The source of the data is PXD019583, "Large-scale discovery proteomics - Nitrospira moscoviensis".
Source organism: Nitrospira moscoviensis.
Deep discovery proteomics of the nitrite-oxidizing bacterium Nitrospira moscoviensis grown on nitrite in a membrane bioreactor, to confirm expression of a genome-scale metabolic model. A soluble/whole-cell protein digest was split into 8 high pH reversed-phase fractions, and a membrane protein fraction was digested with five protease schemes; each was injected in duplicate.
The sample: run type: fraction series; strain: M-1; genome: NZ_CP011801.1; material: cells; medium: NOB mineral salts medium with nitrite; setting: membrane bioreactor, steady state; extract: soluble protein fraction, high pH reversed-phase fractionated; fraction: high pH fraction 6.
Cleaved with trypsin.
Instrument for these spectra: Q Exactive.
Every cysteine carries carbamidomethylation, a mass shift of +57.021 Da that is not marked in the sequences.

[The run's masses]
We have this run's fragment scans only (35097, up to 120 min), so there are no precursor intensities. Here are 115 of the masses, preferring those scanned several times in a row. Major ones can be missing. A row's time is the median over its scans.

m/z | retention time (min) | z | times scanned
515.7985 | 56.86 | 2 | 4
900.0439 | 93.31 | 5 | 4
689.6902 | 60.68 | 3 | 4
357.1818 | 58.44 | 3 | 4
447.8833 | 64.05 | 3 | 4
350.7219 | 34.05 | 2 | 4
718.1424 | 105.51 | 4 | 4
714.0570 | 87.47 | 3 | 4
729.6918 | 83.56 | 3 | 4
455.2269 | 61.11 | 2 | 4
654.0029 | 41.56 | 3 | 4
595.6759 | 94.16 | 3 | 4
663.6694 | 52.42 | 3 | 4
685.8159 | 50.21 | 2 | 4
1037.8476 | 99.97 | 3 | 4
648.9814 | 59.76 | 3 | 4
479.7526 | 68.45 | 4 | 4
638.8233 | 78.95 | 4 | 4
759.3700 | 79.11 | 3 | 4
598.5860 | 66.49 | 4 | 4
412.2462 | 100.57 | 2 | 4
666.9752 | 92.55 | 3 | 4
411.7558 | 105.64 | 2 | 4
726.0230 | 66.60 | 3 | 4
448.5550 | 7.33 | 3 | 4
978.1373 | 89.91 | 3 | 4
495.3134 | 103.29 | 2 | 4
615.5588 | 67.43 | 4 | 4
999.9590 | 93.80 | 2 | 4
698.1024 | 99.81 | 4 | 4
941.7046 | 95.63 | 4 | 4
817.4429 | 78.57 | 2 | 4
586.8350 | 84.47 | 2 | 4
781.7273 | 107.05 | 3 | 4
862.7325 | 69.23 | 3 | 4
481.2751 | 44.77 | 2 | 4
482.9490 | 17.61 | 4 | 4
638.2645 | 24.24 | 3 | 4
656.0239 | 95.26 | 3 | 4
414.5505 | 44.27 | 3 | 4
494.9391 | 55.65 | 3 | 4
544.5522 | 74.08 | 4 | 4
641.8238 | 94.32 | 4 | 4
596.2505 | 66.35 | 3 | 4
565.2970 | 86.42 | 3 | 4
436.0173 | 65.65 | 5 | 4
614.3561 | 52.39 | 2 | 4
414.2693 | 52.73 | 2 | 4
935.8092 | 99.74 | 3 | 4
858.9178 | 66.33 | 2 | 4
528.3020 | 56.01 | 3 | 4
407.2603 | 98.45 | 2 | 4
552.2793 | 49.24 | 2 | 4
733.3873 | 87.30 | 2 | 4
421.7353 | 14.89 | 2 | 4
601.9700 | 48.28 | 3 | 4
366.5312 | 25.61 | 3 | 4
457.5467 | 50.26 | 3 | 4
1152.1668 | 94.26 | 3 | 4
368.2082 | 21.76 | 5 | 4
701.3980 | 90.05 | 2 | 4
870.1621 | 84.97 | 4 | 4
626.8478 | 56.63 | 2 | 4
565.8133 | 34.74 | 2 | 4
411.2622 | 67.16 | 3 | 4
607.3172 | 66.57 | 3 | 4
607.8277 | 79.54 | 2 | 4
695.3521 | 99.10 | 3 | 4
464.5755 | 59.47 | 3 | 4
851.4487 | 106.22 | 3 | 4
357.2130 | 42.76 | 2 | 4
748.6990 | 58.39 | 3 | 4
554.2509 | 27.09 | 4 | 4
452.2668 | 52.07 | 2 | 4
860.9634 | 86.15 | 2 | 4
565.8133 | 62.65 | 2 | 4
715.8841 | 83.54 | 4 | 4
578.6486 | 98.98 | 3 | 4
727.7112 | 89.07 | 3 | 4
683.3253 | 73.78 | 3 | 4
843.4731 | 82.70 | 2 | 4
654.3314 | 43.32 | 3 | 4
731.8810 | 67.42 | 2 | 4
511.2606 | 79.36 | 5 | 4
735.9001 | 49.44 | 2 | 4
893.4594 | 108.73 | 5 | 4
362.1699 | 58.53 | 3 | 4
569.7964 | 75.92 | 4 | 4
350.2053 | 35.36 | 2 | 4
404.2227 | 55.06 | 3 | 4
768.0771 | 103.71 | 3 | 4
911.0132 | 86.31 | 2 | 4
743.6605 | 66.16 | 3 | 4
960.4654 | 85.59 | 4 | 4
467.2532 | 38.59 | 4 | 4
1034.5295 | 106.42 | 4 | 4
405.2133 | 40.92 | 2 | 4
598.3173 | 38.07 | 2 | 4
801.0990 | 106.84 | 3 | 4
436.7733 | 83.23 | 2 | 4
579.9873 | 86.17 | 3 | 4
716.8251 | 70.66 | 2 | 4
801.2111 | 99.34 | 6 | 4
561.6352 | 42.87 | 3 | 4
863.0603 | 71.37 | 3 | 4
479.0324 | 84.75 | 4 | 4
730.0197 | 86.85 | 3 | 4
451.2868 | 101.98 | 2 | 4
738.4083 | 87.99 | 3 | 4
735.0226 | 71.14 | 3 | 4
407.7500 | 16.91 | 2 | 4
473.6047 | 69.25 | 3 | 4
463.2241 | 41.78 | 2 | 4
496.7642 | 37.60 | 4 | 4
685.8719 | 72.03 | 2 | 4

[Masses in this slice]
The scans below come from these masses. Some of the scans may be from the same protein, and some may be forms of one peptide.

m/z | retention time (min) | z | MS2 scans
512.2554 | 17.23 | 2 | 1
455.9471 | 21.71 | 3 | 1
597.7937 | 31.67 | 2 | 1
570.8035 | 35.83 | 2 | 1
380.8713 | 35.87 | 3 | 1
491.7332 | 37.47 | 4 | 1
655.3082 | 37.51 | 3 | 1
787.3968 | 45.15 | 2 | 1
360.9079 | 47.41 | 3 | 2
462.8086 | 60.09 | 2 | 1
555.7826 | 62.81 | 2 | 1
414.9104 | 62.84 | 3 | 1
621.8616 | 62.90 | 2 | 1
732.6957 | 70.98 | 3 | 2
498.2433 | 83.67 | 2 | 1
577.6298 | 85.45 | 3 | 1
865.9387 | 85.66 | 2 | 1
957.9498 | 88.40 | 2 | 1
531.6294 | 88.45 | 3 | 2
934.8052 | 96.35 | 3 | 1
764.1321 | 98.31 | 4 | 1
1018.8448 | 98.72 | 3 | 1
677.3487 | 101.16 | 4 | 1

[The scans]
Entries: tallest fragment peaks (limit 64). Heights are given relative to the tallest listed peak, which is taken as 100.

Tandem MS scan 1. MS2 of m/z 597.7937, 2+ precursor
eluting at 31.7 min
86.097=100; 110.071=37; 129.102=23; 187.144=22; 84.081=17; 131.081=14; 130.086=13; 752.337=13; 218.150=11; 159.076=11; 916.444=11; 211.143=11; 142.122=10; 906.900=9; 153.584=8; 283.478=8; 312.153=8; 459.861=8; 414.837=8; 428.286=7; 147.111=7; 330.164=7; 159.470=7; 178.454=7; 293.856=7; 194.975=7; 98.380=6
Assignments: 147.111 -> y1 | 218.150 -> y2 | 752.337 -> y6 | 330.164 -> b3 | 129.102 -> y1-H2O | 130.086 -> y1-NH3 | 312.153 -> b3-H2O | 187.144 -> a2 | 84.081 -> K-NH3 immonium | 86.097 -> L/I immonium
Possible identities:
1. LTDLMQM(ox)QAK [50%]
2. LTDLM(ox)QMQAK [40%]
From: Uncharacterized protein (NITMOv2_2498, A0A0K2GD89)

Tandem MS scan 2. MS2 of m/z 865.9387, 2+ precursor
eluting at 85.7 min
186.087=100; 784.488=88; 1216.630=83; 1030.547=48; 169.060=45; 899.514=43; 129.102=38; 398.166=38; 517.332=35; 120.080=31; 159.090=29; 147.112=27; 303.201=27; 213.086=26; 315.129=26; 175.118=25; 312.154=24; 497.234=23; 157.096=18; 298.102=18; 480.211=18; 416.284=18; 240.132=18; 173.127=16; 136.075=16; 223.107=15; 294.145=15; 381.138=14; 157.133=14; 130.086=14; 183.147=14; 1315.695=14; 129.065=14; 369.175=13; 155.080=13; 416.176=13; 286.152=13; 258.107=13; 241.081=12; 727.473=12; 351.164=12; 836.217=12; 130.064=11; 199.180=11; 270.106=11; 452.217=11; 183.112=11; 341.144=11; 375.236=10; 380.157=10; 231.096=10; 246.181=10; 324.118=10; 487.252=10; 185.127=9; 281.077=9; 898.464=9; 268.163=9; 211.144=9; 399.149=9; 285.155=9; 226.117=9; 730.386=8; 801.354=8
Assignments: 147.112 -> y1 | 246.181 -> y2 | 303.201 -> y3 | 416.284 -> y4 | 517.332 -> y5 | 727.473 -> y7 | 784.488 -> y8 | 899.514 -> y9 | 1030.547 -> y10 | 1216.630 -> y11 | 1315.695 -> y12 | 186.087 -> b2 | 315.129 -> b3 | 416.176 -> b4 | 129.102 -> y1-H2O | 130.086 -> y1-NH3 | 169.060 -> b2-NH3 | 298.102 -> b3-NH3 | 398.166 -> b4-H2O | 399.149 -> b4-NH3 | 497.234 -> b5-H2O | 155.080 -> int(GP) | 157.096 -> int(GV) | 183.147 -> int(PL-CO) | 211.144 -> int(PL) | 213.086 -> int(ET-H2O) | 231.096 -> int(ET) | 258.107 -> int(QE) | 268.163 -> int(GPL) | 270.106 -> int(DGP) | 286.152 -> int(VW) | 159.090 -> W immonium
Possible identities:
1. GQETVWMDGPLTLGVK [99%]
From: Protein CbbQ (cbbQ, A0A0K2GIM7)

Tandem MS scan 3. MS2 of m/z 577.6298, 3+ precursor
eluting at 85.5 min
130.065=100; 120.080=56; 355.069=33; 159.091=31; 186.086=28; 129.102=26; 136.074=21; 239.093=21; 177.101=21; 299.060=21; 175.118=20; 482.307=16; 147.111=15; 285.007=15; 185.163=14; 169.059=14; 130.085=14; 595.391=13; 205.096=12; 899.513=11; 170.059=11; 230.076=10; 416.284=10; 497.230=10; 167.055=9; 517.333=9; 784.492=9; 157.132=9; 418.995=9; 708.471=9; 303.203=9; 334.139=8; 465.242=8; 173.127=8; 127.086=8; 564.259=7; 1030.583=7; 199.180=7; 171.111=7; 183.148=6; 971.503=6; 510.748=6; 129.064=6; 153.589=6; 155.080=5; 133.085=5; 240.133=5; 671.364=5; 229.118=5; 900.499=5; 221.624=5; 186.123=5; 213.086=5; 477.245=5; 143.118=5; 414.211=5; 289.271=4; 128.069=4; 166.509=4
The same neutral mass as scan 2, at another charge and at about the same time. The peaks in common include that scan's b2, y1, y3, y4, y5, y8 and y9.
Assignments: 147.111 -> y1 | 303.203 -> y3 | 416.284 -> y4 | 517.333 -> y5 | 784.492 -> y8 | 899.513 -> y9 | 186.086 -> b2 | 129.102 -> y1-H2O | 130.085 -> y1-NH3 | 169.059 -> b2-NH3 | 497.230 -> b5-H2O | 159.091 -> W immonium
Possible identities:
1. GQETVWMDGPLTLGVK [90%]
From: Protein CbbQ (cbbQ, A0A0K2GIM7)

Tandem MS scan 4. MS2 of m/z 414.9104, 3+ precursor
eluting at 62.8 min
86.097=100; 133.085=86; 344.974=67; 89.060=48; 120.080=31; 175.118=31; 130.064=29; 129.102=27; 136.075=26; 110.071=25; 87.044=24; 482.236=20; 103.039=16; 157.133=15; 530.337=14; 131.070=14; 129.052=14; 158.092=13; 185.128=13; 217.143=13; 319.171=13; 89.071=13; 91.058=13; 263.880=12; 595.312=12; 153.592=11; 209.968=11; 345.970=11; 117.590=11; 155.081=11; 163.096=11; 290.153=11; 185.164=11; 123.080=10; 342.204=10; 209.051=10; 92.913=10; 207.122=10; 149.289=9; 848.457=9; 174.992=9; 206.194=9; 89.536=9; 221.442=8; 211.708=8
Assignments: 175.118 -> y1 | 319.171 -> y3 | 482.236 -> y4 | 595.312 -> y5 | 848.457 -> y8 | 185.128 -> b2 | 158.092 -> y1-NH3 | 157.133 -> a2 | 86.097 -> L/I immonium | 136.075 -> Y immonium
Possible identities:
1. ALLPGPVIYGSR [99%]
From: DUF3422 domain-containing protein (NITMOv2_3590, A0A0K2GH96)

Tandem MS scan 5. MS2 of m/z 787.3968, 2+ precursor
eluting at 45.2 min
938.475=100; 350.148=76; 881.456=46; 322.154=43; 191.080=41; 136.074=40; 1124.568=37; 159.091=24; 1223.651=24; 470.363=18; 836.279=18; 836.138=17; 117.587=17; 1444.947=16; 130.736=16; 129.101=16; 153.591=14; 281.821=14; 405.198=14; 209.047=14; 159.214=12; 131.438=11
Assignments: 881.456 -> y8 | 938.475 -> y9 | 1124.568 -> y11 | 1223.651 -> y12 | 350.148 -> b2 | 322.154 -> a2 | 136.074 -> Y immonium | 159.091 -> W immonium
Possible identities:
1. YWVSVGPSQVHASR isolated at M+1 [90%]
From: DUF3422 domain-containing protein (NITMOv2_3590, A0A0K2GH96)

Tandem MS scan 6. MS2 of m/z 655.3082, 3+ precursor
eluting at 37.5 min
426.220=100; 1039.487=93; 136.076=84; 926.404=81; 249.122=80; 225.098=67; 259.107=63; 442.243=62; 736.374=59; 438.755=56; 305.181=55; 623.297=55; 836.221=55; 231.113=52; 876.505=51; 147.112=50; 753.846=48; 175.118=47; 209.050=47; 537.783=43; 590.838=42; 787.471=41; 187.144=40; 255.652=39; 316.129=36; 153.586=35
Assignments: 175.118 -> y1 | 426.220 -> y3 | 926.404 -> y7 | 1039.487 -> y8 | 753.846 -> y12^2+ | 187.144 -> a2
Possible identities:
1. ITGWCAHVIEQQDHNR [90%]
From: Citrate synthase (prpC, A0A0K2G6L4)

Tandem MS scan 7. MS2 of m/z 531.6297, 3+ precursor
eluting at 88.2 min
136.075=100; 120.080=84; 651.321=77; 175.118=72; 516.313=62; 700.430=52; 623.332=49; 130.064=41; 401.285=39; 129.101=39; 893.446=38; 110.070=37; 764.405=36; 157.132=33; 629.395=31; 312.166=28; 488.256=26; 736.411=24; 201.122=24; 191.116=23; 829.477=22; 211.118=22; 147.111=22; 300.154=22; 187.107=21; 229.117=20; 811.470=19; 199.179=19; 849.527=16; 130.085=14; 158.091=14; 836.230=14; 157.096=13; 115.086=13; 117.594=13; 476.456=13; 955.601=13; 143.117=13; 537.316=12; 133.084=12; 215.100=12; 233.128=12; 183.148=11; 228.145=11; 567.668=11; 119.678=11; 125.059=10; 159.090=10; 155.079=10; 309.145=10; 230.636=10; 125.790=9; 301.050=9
Assignments: 175.118 -> y1 | 401.285 -> y3 | 516.313 -> y4 | 629.395 -> y5 | 700.430 -> y6 | 829.477 -> y7 | 228.145 -> b2 | 488.256 -> b4 | 651.321 -> b5 | 764.405 -> b6 | 893.446 -> b7 | 158.091 -> y1-NH3 | 811.470 -> y7-H2O | 211.118 -> b2-NH3 | 736.411 -> a6 | 201.122 -> int(LD-CO) | 229.117 -> int(LD) | 300.154 -> int(ALD) | 136.075 -> Y immonium
Possible identities:
1. ARPYYLEALDLLR [99%]
From: Uncharacterized protein (NITMOv2_2444, A0A0K2GE28)

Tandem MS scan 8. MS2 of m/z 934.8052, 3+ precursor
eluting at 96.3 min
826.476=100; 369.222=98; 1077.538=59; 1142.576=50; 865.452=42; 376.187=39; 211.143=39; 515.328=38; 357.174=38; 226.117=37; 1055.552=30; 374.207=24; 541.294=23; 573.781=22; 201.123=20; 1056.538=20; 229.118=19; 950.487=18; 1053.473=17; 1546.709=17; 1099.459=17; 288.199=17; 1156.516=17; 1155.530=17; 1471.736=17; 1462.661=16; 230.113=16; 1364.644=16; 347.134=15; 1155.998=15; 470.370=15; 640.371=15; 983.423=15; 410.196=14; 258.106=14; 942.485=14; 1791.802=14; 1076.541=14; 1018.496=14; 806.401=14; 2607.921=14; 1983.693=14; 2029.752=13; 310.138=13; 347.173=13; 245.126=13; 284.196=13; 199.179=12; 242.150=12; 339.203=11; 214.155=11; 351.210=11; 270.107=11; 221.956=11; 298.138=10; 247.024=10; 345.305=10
Assignments: 288.199 -> y2 | 515.328 -> y4 | 826.476 -> y7 | 1055.552 -> y9 | 1142.576 -> y10 | 1471.736 -> y13 | 347.134 -> b3 | 1018.496 -> b9 | 573.781 -> b10^2+ | 1077.538 -> b20-H2O^2+ | 347.173 -> int(FAQ)
Possible identities:
1. MNTEKPVFAQLAESLSNDPVDQVIR isolated at M+1 [90%]
From: Nitroreductase domain-containing protein (NITMOv2_2442, A0A0K2GD22)

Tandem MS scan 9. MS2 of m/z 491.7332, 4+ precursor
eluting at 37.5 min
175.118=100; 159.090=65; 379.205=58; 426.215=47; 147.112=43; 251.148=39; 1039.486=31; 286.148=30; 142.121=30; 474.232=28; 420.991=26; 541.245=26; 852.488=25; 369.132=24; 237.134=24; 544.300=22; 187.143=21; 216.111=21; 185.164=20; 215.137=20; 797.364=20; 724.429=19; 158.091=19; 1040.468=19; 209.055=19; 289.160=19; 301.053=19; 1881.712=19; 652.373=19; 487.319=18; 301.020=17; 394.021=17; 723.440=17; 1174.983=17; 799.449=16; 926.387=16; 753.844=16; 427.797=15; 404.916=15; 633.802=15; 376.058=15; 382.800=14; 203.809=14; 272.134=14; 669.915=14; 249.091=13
The same neutral mass as scan 6, in a different charge state and at about the same time. Shared peaks include scan 6's y1, y3, y8 and y12^2+.
Assignments: 175.118 -> y1 | 289.160 -> y2 | 426.215 -> y3 | 541.245 -> y4 | 797.364 -> y6 | 1039.486 -> y8 | 753.844 -> y12^2+ | 215.137 -> b2 | 158.091 -> y1-NH3 | 272.134 -> y2-NH3 | 187.143 -> a2 | 369.132 -> int(CAH) | 159.090 -> W immonium
Possible identities:
1. ITGWCAHVIEQQDHNR [99%]
From: Citrate synthase (prpC, A0A0K2G6L4)

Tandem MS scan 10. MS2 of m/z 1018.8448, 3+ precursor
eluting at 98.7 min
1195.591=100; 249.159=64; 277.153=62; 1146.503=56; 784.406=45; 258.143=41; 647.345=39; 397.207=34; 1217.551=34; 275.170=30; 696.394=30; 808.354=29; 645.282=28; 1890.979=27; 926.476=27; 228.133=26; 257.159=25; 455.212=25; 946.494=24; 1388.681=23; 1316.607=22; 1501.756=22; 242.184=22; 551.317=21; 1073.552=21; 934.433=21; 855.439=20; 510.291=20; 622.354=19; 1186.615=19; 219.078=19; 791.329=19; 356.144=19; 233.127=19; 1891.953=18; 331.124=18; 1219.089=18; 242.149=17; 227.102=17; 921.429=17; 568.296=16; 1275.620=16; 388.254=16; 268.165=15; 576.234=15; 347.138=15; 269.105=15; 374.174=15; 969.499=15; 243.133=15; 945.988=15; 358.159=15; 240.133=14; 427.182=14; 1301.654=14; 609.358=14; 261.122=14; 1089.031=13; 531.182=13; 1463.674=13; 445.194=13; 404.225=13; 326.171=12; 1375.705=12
Assignments: 275.170 -> y2 | 388.254 -> y3 | 551.317 -> y4 | 622.354 -> y5 | 969.499 -> y8 | 1195.591 -> y10 | 1890.979 -> y16 | 945.988 -> y16^2+ | 219.078 -> b2 | 347.138 -> b3 | 791.329 -> b7 | 257.159 -> y2-H2O | 258.143 -> y2-NH3 | 1301.654 -> y22-H2O^2+ | 531.182 -> b5-H2O | 1146.503 -> b10-NH3 | 326.171 -> int(PVE) | 331.124 -> int(QSD) | 356.144 -> int(PEE) | 358.159 -> int(DLE) | 374.174 -> int(LEM) | 445.194 -> int(SDLE) | 455.212 -> int(PVEE) | 568.296 -> int(PVEEL) | 645.282 -> int(PEEFAA) | 696.394 -> int(PVEELK) | 946.494 -> y16^2+ isotope
Possible identities:
1. SMQSDLEMLKPVEELKPEEFAAYIQK isolated at M+1 [90%]
From: AmmeMemoRadiSam system protein B (NITMOv2_3296, A0A0K2GFQ7)

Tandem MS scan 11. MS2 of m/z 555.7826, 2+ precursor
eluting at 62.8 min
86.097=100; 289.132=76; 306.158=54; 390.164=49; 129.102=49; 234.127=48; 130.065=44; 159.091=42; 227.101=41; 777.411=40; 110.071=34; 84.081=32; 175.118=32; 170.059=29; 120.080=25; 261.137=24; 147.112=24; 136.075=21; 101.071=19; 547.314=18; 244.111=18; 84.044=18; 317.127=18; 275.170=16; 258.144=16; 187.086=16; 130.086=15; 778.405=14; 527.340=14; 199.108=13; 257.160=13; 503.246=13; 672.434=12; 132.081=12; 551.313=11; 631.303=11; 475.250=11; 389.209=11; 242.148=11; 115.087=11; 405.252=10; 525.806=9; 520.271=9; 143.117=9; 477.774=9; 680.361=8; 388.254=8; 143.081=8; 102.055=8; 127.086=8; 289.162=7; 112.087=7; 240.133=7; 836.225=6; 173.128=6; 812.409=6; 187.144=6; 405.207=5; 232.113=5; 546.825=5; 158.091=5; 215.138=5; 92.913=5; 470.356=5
Assignments: 147.112 -> y1 | 275.170 -> y2 | 388.254 -> y3 | 551.313 -> y4 | 680.361 -> y5 | 777.411 -> y6 | 389.209 -> y6^2+ | 129.102 -> y1-H2O | 130.086 -> y1-NH3 | 257.160 -> y2-H2O | 258.144 -> y2-NH3 | 306.158 -> a2 | 390.164 -> int(PEY) | 503.246 -> int(PEYL) | 631.303 -> int(PEYLQ) | 84.044 -> E-H2O immonium | 84.081 -> K-NH3 immonium | 86.097 -> L/I immonium | 101.071 -> Q immonium | 102.055 -> E immonium | 120.080 -> F immonium | 136.075 -> Y immonium | 159.091 -> W immonium
Possible identities:
1. WFPEYLQK [99%]
From: Uncharacterized protein (NITMOv2_3515, A0A0K2GH28)

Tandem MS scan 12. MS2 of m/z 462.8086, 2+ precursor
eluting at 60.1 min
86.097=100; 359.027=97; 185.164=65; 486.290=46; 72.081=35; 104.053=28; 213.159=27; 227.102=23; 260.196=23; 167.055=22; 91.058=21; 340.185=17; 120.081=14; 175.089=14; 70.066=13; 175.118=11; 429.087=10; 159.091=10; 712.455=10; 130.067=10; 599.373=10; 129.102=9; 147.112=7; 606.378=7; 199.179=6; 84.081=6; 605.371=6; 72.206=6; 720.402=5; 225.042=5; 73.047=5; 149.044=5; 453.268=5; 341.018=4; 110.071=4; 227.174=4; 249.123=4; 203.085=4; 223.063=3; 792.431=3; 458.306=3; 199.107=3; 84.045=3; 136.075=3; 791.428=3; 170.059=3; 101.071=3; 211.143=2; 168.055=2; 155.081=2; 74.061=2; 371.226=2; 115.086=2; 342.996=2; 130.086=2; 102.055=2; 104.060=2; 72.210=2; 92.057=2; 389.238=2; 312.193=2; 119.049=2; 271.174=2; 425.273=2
Assignments: 147.112 -> y1 | 260.196 -> y2 | 389.238 -> y3 | 486.290 -> y4 | 599.373 -> y5 | 712.455 -> y6 | 213.159 -> b2 | 129.102 -> y1-H2O | 130.086 -> y1-NH3 | 371.226 -> y3-H2O | 185.164 -> a2 | 199.107 -> int(PE-CO) | 199.179 -> int(IL-CO) | 211.143 -> int(LP) | 227.102 -> int(PE) | 227.174 -> int(IL) | 340.185 -> int(LPE) | 453.268 -> int(ILPE) | 70.066 -> P immonium | 72.081 -> V immonium | 84.045 -> E-H2O immonium | 84.081 -> K-NH3 immonium | 86.097 -> L/I immonium | 102.055 -> E immonium
Possible identities:
1. LVILPEIK [99%]
From: Transglycosylase SLT domain-containing protein (NITMOv2_0412, A0A0K2G7B5)

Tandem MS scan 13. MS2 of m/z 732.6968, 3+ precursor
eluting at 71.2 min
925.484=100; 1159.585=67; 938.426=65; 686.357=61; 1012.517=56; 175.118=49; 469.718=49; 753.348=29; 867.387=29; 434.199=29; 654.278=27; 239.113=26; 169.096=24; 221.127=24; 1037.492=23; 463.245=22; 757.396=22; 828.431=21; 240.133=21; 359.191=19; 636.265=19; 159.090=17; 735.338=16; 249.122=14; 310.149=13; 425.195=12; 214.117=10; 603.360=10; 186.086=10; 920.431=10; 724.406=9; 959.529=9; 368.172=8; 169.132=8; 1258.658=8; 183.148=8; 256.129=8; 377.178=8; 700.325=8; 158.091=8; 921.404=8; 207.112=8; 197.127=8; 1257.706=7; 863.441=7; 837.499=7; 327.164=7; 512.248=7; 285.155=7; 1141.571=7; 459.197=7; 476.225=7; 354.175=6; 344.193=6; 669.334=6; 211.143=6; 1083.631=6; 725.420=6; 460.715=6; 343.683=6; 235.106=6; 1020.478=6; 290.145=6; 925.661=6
Assignments: 175.118 -> y1 | 290.145 -> y2 | 476.225 -> y3 | 686.357 -> y5 | 343.683 -> y5^2+ | 757.396 -> y6 | 828.431 -> y7 | 925.484 -> y8 | 463.245 -> y8^2+ | 1012.517 -> y9 | 1159.585 -> y10 | 1258.658 -> y11 | 239.113 -> b2 | 310.149 -> b3 | 654.278 -> b7 | 753.348 -> b8 | 377.178 -> b8^2+ | 867.387 -> b9 | 434.199 -> b9^2+ | 938.426 -> b10 | 469.718 -> b10^2+ | 1037.492 -> b11 | 158.091 -> y1-NH3 | 459.197 -> y3-NH3 | 669.334 -> y5-NH3 | 1141.571 -> y10-H2O | 636.265 -> b7-H2O | 735.338 -> b8-H2O | 368.172 -> b8-H2O^2+ | 425.195 -> b9-H2O^2+ | 921.404 -> b10-NH3 | 460.715 -> b10-H2O^2+ | 1020.478 -> b11-NH3 | 169.096 -> int(PA) | 183.148 -> int(PL-CO) | 186.086 -> int(NA) | 207.112 -> int(FS-CO) | 211.143 -> int(PL) | 214.117 -> int(VN) | 235.106 -> int(FS) | 240.133 -> int(PAA) | 256.129 -> int(SPA) | 285.155 -> int(VNA) | 327.164 -> int(SPAA) | 512.248 -> int(PLWD) | 159.090 -> W immonium
Possible identities:
1. THAEGGTVNAVFSPAAPLWDR [99%]
From: Uncharacterized protein (NITMOv2_2498, A0A0K2GD89)

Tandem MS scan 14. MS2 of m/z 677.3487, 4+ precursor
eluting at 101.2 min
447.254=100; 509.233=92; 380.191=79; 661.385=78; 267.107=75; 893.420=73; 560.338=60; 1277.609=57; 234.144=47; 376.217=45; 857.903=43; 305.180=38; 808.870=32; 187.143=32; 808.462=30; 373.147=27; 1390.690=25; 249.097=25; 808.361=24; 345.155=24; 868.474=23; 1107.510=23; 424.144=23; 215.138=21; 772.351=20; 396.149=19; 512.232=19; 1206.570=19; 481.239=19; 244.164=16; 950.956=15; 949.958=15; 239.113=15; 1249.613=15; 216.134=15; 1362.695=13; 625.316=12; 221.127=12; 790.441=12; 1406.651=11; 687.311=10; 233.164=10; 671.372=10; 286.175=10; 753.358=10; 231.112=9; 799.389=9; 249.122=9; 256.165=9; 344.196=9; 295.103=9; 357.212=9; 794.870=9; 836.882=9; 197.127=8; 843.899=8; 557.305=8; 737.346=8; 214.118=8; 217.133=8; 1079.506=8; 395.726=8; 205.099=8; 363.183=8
Assignments: 234.144 -> y2 | 305.180 -> y3 | 376.217 -> y4 | 447.254 -> y5 | 560.338 -> y6 | 661.385 -> y7 | 380.191 -> b3 | 509.233 -> b4 | 753.358 -> b6 | 857.903 -> b14^2+ | 893.420 -> b15^2+ | 949.958 -> b16^2+ | 216.134 -> y2-H2O | 790.441 -> y8-H2O | 395.726 -> y8-H2O^2+ | 215.138 -> a2 | 481.239 -> a4 | 214.118 -> int(AAA) | 221.127 -> int(FT-CO) | 231.112 -> int(FT-H2O) | 239.113 -> int(EH-CO) | 249.097 -> int(EH-H2O) | 249.122 -> int(FT) | 256.165 -> int(IAA) | 267.107 -> int(EH) | 286.175 -> int(TIA) | 357.212 -> int(TIAA) | 396.149 -> int(EHE)
Possible identities:
1. IEHEPFYAEVRDEVALFTIAAASK [99%]
From: Protein CbbQ (cbbQ, A0A0K2GIM7)

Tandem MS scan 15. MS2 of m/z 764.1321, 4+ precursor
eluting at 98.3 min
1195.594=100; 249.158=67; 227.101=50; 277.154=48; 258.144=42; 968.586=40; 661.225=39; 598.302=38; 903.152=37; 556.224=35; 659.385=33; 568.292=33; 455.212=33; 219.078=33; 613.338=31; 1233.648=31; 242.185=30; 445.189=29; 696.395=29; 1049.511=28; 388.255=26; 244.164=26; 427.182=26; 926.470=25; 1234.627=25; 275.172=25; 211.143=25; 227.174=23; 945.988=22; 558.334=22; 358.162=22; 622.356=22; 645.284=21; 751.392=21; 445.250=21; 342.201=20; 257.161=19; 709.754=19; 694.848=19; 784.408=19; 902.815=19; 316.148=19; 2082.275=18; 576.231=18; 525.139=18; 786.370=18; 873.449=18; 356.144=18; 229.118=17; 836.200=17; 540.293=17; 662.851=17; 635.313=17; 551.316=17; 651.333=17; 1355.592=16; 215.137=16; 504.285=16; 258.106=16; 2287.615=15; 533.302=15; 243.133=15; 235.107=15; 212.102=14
Assignments: 275.172 -> y2 | 388.255 -> y3 | 551.316 -> y4 | 622.356 -> y5 | 1195.594 -> y10 | 598.302 -> y10^2+ | 945.988 -> y16^2+ | 219.078 -> b2 | 257.161 -> y2-H2O | 258.144 -> y2-NH3 | 316.148 -> int(SDL) | 356.144 -> int(PEE) | 358.162 -> int(DLE) | 445.189 -> int(SDLE) | 455.212 -> int(PVEE) | 645.284 -> int(PEEFAA) | 696.395 -> int(PVEELK)
Possible identities:
1. SMQSDLEMLKPVEELKPEEFAAYIQK [90%]
From: AmmeMemoRadiSam system protein B (NITMOv2_3296, A0A0K2GFQ7)

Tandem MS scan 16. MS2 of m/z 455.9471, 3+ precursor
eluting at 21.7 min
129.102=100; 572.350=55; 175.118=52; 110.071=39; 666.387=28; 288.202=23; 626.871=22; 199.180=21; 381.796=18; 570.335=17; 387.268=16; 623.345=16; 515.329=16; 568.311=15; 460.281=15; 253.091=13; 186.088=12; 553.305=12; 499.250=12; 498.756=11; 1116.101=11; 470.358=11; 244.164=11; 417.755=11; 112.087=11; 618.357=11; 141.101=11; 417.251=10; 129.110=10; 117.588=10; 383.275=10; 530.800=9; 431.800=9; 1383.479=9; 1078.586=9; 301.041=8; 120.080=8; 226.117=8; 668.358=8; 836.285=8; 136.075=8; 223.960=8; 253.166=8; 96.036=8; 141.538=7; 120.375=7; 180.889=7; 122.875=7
Assignments: 175.118 -> y1 | 288.202 -> y2 | 387.268 -> y3 | 515.329 -> y4 | 572.350 -> y5 | 570.335 -> y10^2+ | 626.871 -> y11^2+ | 383.275 -> b3 | 666.387 -> b6 | 618.357 -> y11-NH3^2+ | 417.251 -> b8-H2O^2+ | 199.180 -> a2 | 112.087 -> R-NH3 immonium | 417.755 -> b8-H2O^2+ isotope
Possible identities:
1. LIRPADKGQVLR [99%]
From: AmmeMemoRadiSam system protein B (NITMOv2_3296, A0A0K2GFQ7)

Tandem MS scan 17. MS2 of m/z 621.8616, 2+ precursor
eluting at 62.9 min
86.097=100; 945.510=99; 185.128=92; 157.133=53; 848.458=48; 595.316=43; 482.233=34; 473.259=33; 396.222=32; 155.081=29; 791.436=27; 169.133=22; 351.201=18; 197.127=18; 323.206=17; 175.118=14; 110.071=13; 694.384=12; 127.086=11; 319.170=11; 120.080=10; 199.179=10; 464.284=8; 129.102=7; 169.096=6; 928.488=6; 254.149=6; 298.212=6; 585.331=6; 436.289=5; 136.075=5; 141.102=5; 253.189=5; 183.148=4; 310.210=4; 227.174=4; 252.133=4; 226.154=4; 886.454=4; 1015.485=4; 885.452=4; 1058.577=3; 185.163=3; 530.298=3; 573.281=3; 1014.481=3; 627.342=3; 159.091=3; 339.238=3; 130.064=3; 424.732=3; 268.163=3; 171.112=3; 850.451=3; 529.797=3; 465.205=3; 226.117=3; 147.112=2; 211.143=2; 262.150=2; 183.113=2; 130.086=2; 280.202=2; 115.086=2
The same neutral mass as scan 4, at another charge and at about the same time. Shared peaks include scan 4's b2, y1, y3, y4, y5 and y8.
Assignments: 175.118 -> y1 | 262.150 -> y2 | 319.170 -> y3 | 482.233 -> y4 | 595.316 -> y5 | 694.384 -> y6 | 791.436 -> y7 | 396.222 -> y7^2+ | 848.458 -> y8 | 424.732 -> y8^2+ | 945.510 -> y9 | 473.259 -> y9^2+ | 529.797 -> y10^2+ | 185.128 -> b2 | 298.212 -> b3 | 465.205 -> y4-NH3 | 928.488 -> y9-NH3 | 280.202 -> b3-H2O | 157.133 -> a2 | 127.086 -> int(PG-CO) | 155.081 -> int(PG) | 169.133 -> int(PV-CO) | 183.148 -> int(LP-CO) | 197.127 -> int(PV) | 199.179 -> int(LL-CO) | 211.143 -> int(LP) | 227.174 -> int(LL) | 252.133 -> int(PGP) | 254.149 -> int(GPV) | 268.163 -> int(LPG) | 310.210 -> int(PVI) | 351.201 -> int(PGPV) | 464.284 -> int(PGPVI) | 530.298 -> int(PVIYG) | 86.097 -> L/I immonium | 136.075 -> Y immonium
Possible identities:
1. ALLPGPVIYGSR [99%]
From: DUF3422 domain-containing protein (NITMOv2_3590, A0A0K2GH96)

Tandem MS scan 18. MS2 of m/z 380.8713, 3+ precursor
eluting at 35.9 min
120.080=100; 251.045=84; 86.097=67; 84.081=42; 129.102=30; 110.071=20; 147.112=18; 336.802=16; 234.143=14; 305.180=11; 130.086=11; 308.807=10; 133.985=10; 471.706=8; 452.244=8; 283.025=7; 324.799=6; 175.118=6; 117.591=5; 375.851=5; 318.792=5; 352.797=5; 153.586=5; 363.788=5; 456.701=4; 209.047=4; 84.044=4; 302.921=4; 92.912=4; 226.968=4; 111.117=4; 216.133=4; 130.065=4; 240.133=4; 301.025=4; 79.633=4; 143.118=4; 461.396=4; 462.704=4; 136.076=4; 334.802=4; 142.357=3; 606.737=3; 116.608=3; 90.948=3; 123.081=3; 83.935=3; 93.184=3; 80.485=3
Assignments: 147.112 -> y1 | 234.143 -> y2 | 305.180 -> y3 | 452.244 -> y4 | 129.102 -> y1-H2O | 130.086 -> y1-NH3 | 216.133 -> y2-H2O | 240.133 -> b2-NH3 | 120.080 -> b2-H2O^2+ | 84.044 -> Q-NH3 immonium | 84.081 -> K-NH3 immonium | 86.097 -> L/I immonium
Possible identities:
1. KQLDGFFASK [90%]
From: AmmeMemoRadiSam system protein B (NITMOv2_3296, A0A0K2GFQ7)

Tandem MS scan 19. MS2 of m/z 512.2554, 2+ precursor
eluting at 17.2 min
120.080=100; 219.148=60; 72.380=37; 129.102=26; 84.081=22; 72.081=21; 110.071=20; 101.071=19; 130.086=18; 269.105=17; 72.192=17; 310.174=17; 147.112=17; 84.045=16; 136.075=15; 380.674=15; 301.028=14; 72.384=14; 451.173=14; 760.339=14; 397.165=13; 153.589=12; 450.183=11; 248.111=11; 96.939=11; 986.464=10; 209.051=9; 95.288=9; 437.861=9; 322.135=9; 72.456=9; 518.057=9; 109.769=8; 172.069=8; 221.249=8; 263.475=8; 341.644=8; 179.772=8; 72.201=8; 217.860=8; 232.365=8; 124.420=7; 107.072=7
Assignments: 147.112 -> y1 | 310.174 -> y2 | 129.102 -> y1-H2O | 130.086 -> y1-NH3 | 760.339 -> y6-NH3 | 380.674 -> y6-NH3^2+ | 219.148 -> a2 | 269.105 -> int(HM) | 397.165 -> int(QHM) | 72.081 -> V immonium | 84.045 -> Q-NH3 immonium | 84.081 -> K-NH3 immonium | 101.071 -> Q immonium | 110.071 -> H immonium | 120.080 -> F immonium | 136.075 -> Y immonium
Possible identities:
1. FVQHMAYK [30%]
2. something unlisted [70%]
From: Protein CbbQ (cbbQ, A0A0K2GIM7), if the peptide is right

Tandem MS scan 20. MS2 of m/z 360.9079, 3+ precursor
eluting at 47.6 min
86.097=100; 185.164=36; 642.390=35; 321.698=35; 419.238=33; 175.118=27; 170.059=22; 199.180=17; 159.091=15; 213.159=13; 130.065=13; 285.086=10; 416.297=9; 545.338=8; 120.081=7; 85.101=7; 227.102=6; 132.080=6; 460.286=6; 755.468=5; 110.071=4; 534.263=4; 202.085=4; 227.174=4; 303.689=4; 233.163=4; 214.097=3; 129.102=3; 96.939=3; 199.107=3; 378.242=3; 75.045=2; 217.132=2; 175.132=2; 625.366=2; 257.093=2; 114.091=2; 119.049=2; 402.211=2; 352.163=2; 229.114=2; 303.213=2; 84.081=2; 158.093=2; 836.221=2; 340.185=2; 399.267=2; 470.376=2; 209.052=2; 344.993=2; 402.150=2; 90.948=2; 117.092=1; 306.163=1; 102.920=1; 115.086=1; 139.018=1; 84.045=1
Compared with scan 12, the neutral mass is about 156.10 Da heavier. Shared peaks include scan 12's b2. Moved by the same mass: that scan's y1 to 303.213 (y2 here), y2 to 416.297 (y3 here), y3 to 545.338 (y4 here), y4 to 642.390 (y5 here), y5 to 755.468 (y6 here).
Assignments: 175.118 -> y1 | 303.213 -> y2 | 416.297 -> y3 | 545.338 -> y4 | 642.390 -> y5 | 321.698 -> y5^2+ | 755.468 -> y6 | 378.242 -> y6^2+ | 213.159 -> b2 | 158.093 -> y1-NH3 | 399.267 -> y3-NH3 | 625.366 -> y5-NH3 | 185.164 -> a2 | 199.107 -> int(PE-CO) | 199.180 -> int(IL-CO) | 227.102 -> int(PE) | 227.174 -> int(IL) | 340.185 -> int(LPE) | 84.045 -> E-H2O immonium | 84.081 -> K-NH3 immonium | 86.097 -> L/I immonium
Possible identities:
1. LVILPEIKR [99%]
From: Transglycosylase SLT domain-containing protein (NITMOv2_0412, A0A0K2G7B5)

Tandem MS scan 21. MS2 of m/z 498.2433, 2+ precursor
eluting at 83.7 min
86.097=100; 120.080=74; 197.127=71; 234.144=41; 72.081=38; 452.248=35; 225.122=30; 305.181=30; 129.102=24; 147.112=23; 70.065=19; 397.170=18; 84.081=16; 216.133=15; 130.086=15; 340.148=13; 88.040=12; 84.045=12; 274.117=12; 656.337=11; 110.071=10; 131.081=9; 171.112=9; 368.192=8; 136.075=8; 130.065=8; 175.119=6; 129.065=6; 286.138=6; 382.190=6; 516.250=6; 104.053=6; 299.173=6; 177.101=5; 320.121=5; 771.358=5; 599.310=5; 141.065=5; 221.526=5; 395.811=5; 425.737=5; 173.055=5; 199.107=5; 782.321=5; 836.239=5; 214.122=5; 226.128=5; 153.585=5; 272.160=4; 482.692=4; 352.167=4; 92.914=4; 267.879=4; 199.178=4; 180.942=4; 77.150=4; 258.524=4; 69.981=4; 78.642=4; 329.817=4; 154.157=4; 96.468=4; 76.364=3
Against scan 18, the neutral mass is about 145.12 Da lighter. Recurring here: that scan's y1, y2, y3 and y4.
Assignments: 147.112 -> y1 | 234.144 -> y2 | 305.181 -> y3 | 452.248 -> y4 | 599.310 -> y5 | 656.337 -> y6 | 771.358 -> y7 | 225.122 -> b2 | 340.148 -> b3 | 397.170 -> b4 | 129.102 -> y1-H2O | 130.086 -> y1-NH3 | 216.133 -> y2-H2O | 84.045 -> a1 | 197.127 -> a2 | 173.055 -> int(DG) | 286.138 -> int(LDG) | 320.121 -> int(DGF) | 84.081 -> K-NH3 immonium | 86.097 -> L/I immonium | 88.040 -> D immonium | 120.080 -> F immonium
Possible identities:
1. (pyro)-QLDGFFASK [99%]
From: AmmeMemoRadiSam system protein B (NITMOv2_3296, A0A0K2GFQ7)

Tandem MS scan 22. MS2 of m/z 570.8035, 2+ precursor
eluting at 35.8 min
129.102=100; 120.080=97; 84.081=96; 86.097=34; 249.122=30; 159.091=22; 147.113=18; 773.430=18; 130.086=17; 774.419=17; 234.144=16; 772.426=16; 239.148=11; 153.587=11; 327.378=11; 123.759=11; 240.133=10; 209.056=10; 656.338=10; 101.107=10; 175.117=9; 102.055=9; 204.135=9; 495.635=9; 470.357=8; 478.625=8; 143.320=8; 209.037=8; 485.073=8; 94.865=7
Compared with scan 21, this peptide measures about 145.12 Da heavier. Shared peaks include scan 21's y1, y2 and y6.
Assignments: 147.113 -> y1 | 234.144 -> y2 | 656.338 -> y6 | 129.102 -> y1-H2O | 130.086 -> y1-NH3 | 239.148 -> b2-H2O | 240.133 -> b2-NH3 | 101.107 -> a1 | 84.081 -> K-NH3 immonium | 86.097 -> L/I immonium | 120.080 -> F immonium
Possible identities:
1. KQLDGFFASK [90%]
From: AmmeMemoRadiSam system protein B (NITMOv2_3296, A0A0K2GFQ7)

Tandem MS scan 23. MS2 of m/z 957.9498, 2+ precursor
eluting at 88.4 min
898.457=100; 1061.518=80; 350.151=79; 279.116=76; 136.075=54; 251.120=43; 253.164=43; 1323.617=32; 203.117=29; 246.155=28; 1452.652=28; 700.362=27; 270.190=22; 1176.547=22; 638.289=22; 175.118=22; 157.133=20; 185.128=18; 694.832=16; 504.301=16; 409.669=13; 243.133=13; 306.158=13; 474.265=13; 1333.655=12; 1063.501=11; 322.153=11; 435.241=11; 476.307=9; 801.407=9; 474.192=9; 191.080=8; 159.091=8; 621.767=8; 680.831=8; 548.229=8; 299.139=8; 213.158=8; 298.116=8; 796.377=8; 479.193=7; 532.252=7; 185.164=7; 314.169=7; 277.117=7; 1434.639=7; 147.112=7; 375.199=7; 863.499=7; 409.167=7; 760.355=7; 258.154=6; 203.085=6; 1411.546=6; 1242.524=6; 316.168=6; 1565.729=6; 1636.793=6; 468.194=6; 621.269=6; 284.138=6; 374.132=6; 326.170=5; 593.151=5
Assignments: 175.118 -> y1 | 246.155 -> y2 | 375.199 -> y3 | 474.265 -> y4 | 700.362 -> y6 | 801.407 -> y7 | 898.457 -> y8 | 1061.518 -> y9 | 1176.547 -> y10 | 1323.617 -> y11 | 1452.652 -> y12 | 1565.729 -> y13 | 1636.793 -> y14 | 279.116 -> b2 | 350.151 -> b3 | 1434.639 -> y12-H2O | 251.120 -> a2 | 322.153 -> a3 | 157.133 -> int(AI-CO) | 185.128 -> int(AI) | 203.085 -> int(MA) | 243.133 -> int(IE) | 277.117 -> int(EF) | 314.169 -> int(AIE) | 316.168 -> int(MAI) | 326.170 -> int(PEV) | 136.075 -> Y immonium
Possible identities:
1. FMAIEFDYPTPEVEAR [99%]
From: Protein CbbQ (cbbQ, A0A0K2GIM7)

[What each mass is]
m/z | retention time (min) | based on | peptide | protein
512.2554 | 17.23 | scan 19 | FVQHMAYK (only a guess) | cbbQ, if the peptide is right
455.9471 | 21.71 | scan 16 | LIRPADKGQVLR | AmmeMemoRadiSam system protein B (A0A0K2GFQ7)
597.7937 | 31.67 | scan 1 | LTDLMQM(ox)QAK (site uncertain) | Uncharacterized protein (A0A0K2GD89)
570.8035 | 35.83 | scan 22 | KQLDGFFASK | AmmeMemoRadiSam system protein B (A0A0K2GFQ7)
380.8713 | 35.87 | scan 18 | KQLDGFFASK | AmmeMemoRadiSam system protein B (A0A0K2GFQ7)
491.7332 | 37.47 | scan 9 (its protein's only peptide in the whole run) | ITGWCAHVIEQQDHNR | prpC (rests on one peptide)
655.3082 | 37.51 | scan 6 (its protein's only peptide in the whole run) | ITGWCAHVIEQQDHNR | prpC (rests on one peptide)
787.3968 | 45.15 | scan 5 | YWVSVGPSQVHASR isolated at M+1 | DUF3422 domain-containing protein (A0A0K2GH96)
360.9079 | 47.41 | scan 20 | LVILPEIKR | Transglycosylase SLT domain-containing protein (A0A0K2G7B5)
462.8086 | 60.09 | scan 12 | LVILPEIK | Transglycosylase SLT domain-containing protein (A0A0K2G7B5)
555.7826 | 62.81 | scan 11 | WFPEYLQK | Uncharacterized protein (A0A0K2GH28)
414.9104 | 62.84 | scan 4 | ALLPGPVIYGSR | DUF3422 domain-containing protein (A0A0K2GH96)
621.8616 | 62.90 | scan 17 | ALLPGPVIYGSR | DUF3422 domain-containing protein (A0A0K2GH96)
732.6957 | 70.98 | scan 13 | THAEGGTVNAVFSPAAPLWDR | Uncharacterized protein (A0A0K2GD89)
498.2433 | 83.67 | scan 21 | (pyro)-QLDGFFASK | AmmeMemoRadiSam system protein B (A0A0K2GFQ7)
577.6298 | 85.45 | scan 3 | GQETVWMDGPLTLGVK | cbbQ
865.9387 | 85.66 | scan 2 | GQETVWMDGPLTLGVK | cbbQ
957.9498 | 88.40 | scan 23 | FMAIEFDYPTPEVEAR | cbbQ
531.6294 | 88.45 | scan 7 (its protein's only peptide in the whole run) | ARPYYLEALDLLR | Uncharacterized protein (A0A0K2GE28) (rests on one peptide)
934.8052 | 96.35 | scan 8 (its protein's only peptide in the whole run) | MNTEKPVFAQLAESLSNDPVDQVIR isolated at M+1 | Nitroreductase domain-containing protein (A0A0K2GD22) (rests on one peptide)
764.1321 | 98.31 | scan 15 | SMQSDLEMLKPVEELKPEEFAAYIQK | AmmeMemoRadiSam system protein B (A0A0K2GFQ7)
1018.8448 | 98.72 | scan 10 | SMQSDLEMLKPVEELKPEEFAAYIQK isolated at M+1 | AmmeMemoRadiSam system protein B (A0A0K2GFQ7)
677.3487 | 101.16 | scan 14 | IEHEPFYAEVRDEVALFTIAAASK | cbbQ

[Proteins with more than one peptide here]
- Scans 1 and 13: 2 peptides of Uncharacterized protein (NITMOv2_2498, A0A0K2GD89). These scans cover residues 109-129 and 209-218 of its 430 residues.
- Scans 2, 3, 14 and 23: 3 peptides of Protein CbbQ (cbbQ, A0A0K2GIM7). These scans cover residues 15-38, 88-103 and 174-189 of its 272 residues. Scan 19 may belong here too.
- Scans 4, 5 and 17: 2 peptides of DUF3422 domain-containing protein (NITMOv2_3590, A0A0K2GH96). These scans cover residues 157-168 and 190-203 of its 455 residues.
- Scans 10, 15, 16, 18, 21 and 22: 4 peptides of AmmeMemoRadiSam system protein B (NITMOv2_3296, A0A0K2GFQ7). These scans cover residues 136-145, 338-363 and 382-393 of its 414 residues.
- Scans 12 and 20: 2 peptides of Transglycosylase SLT domain-containing protein (NITMOv2_0412, A0A0K2G7B5). These scans cover residues 61-69 of its 352 residues.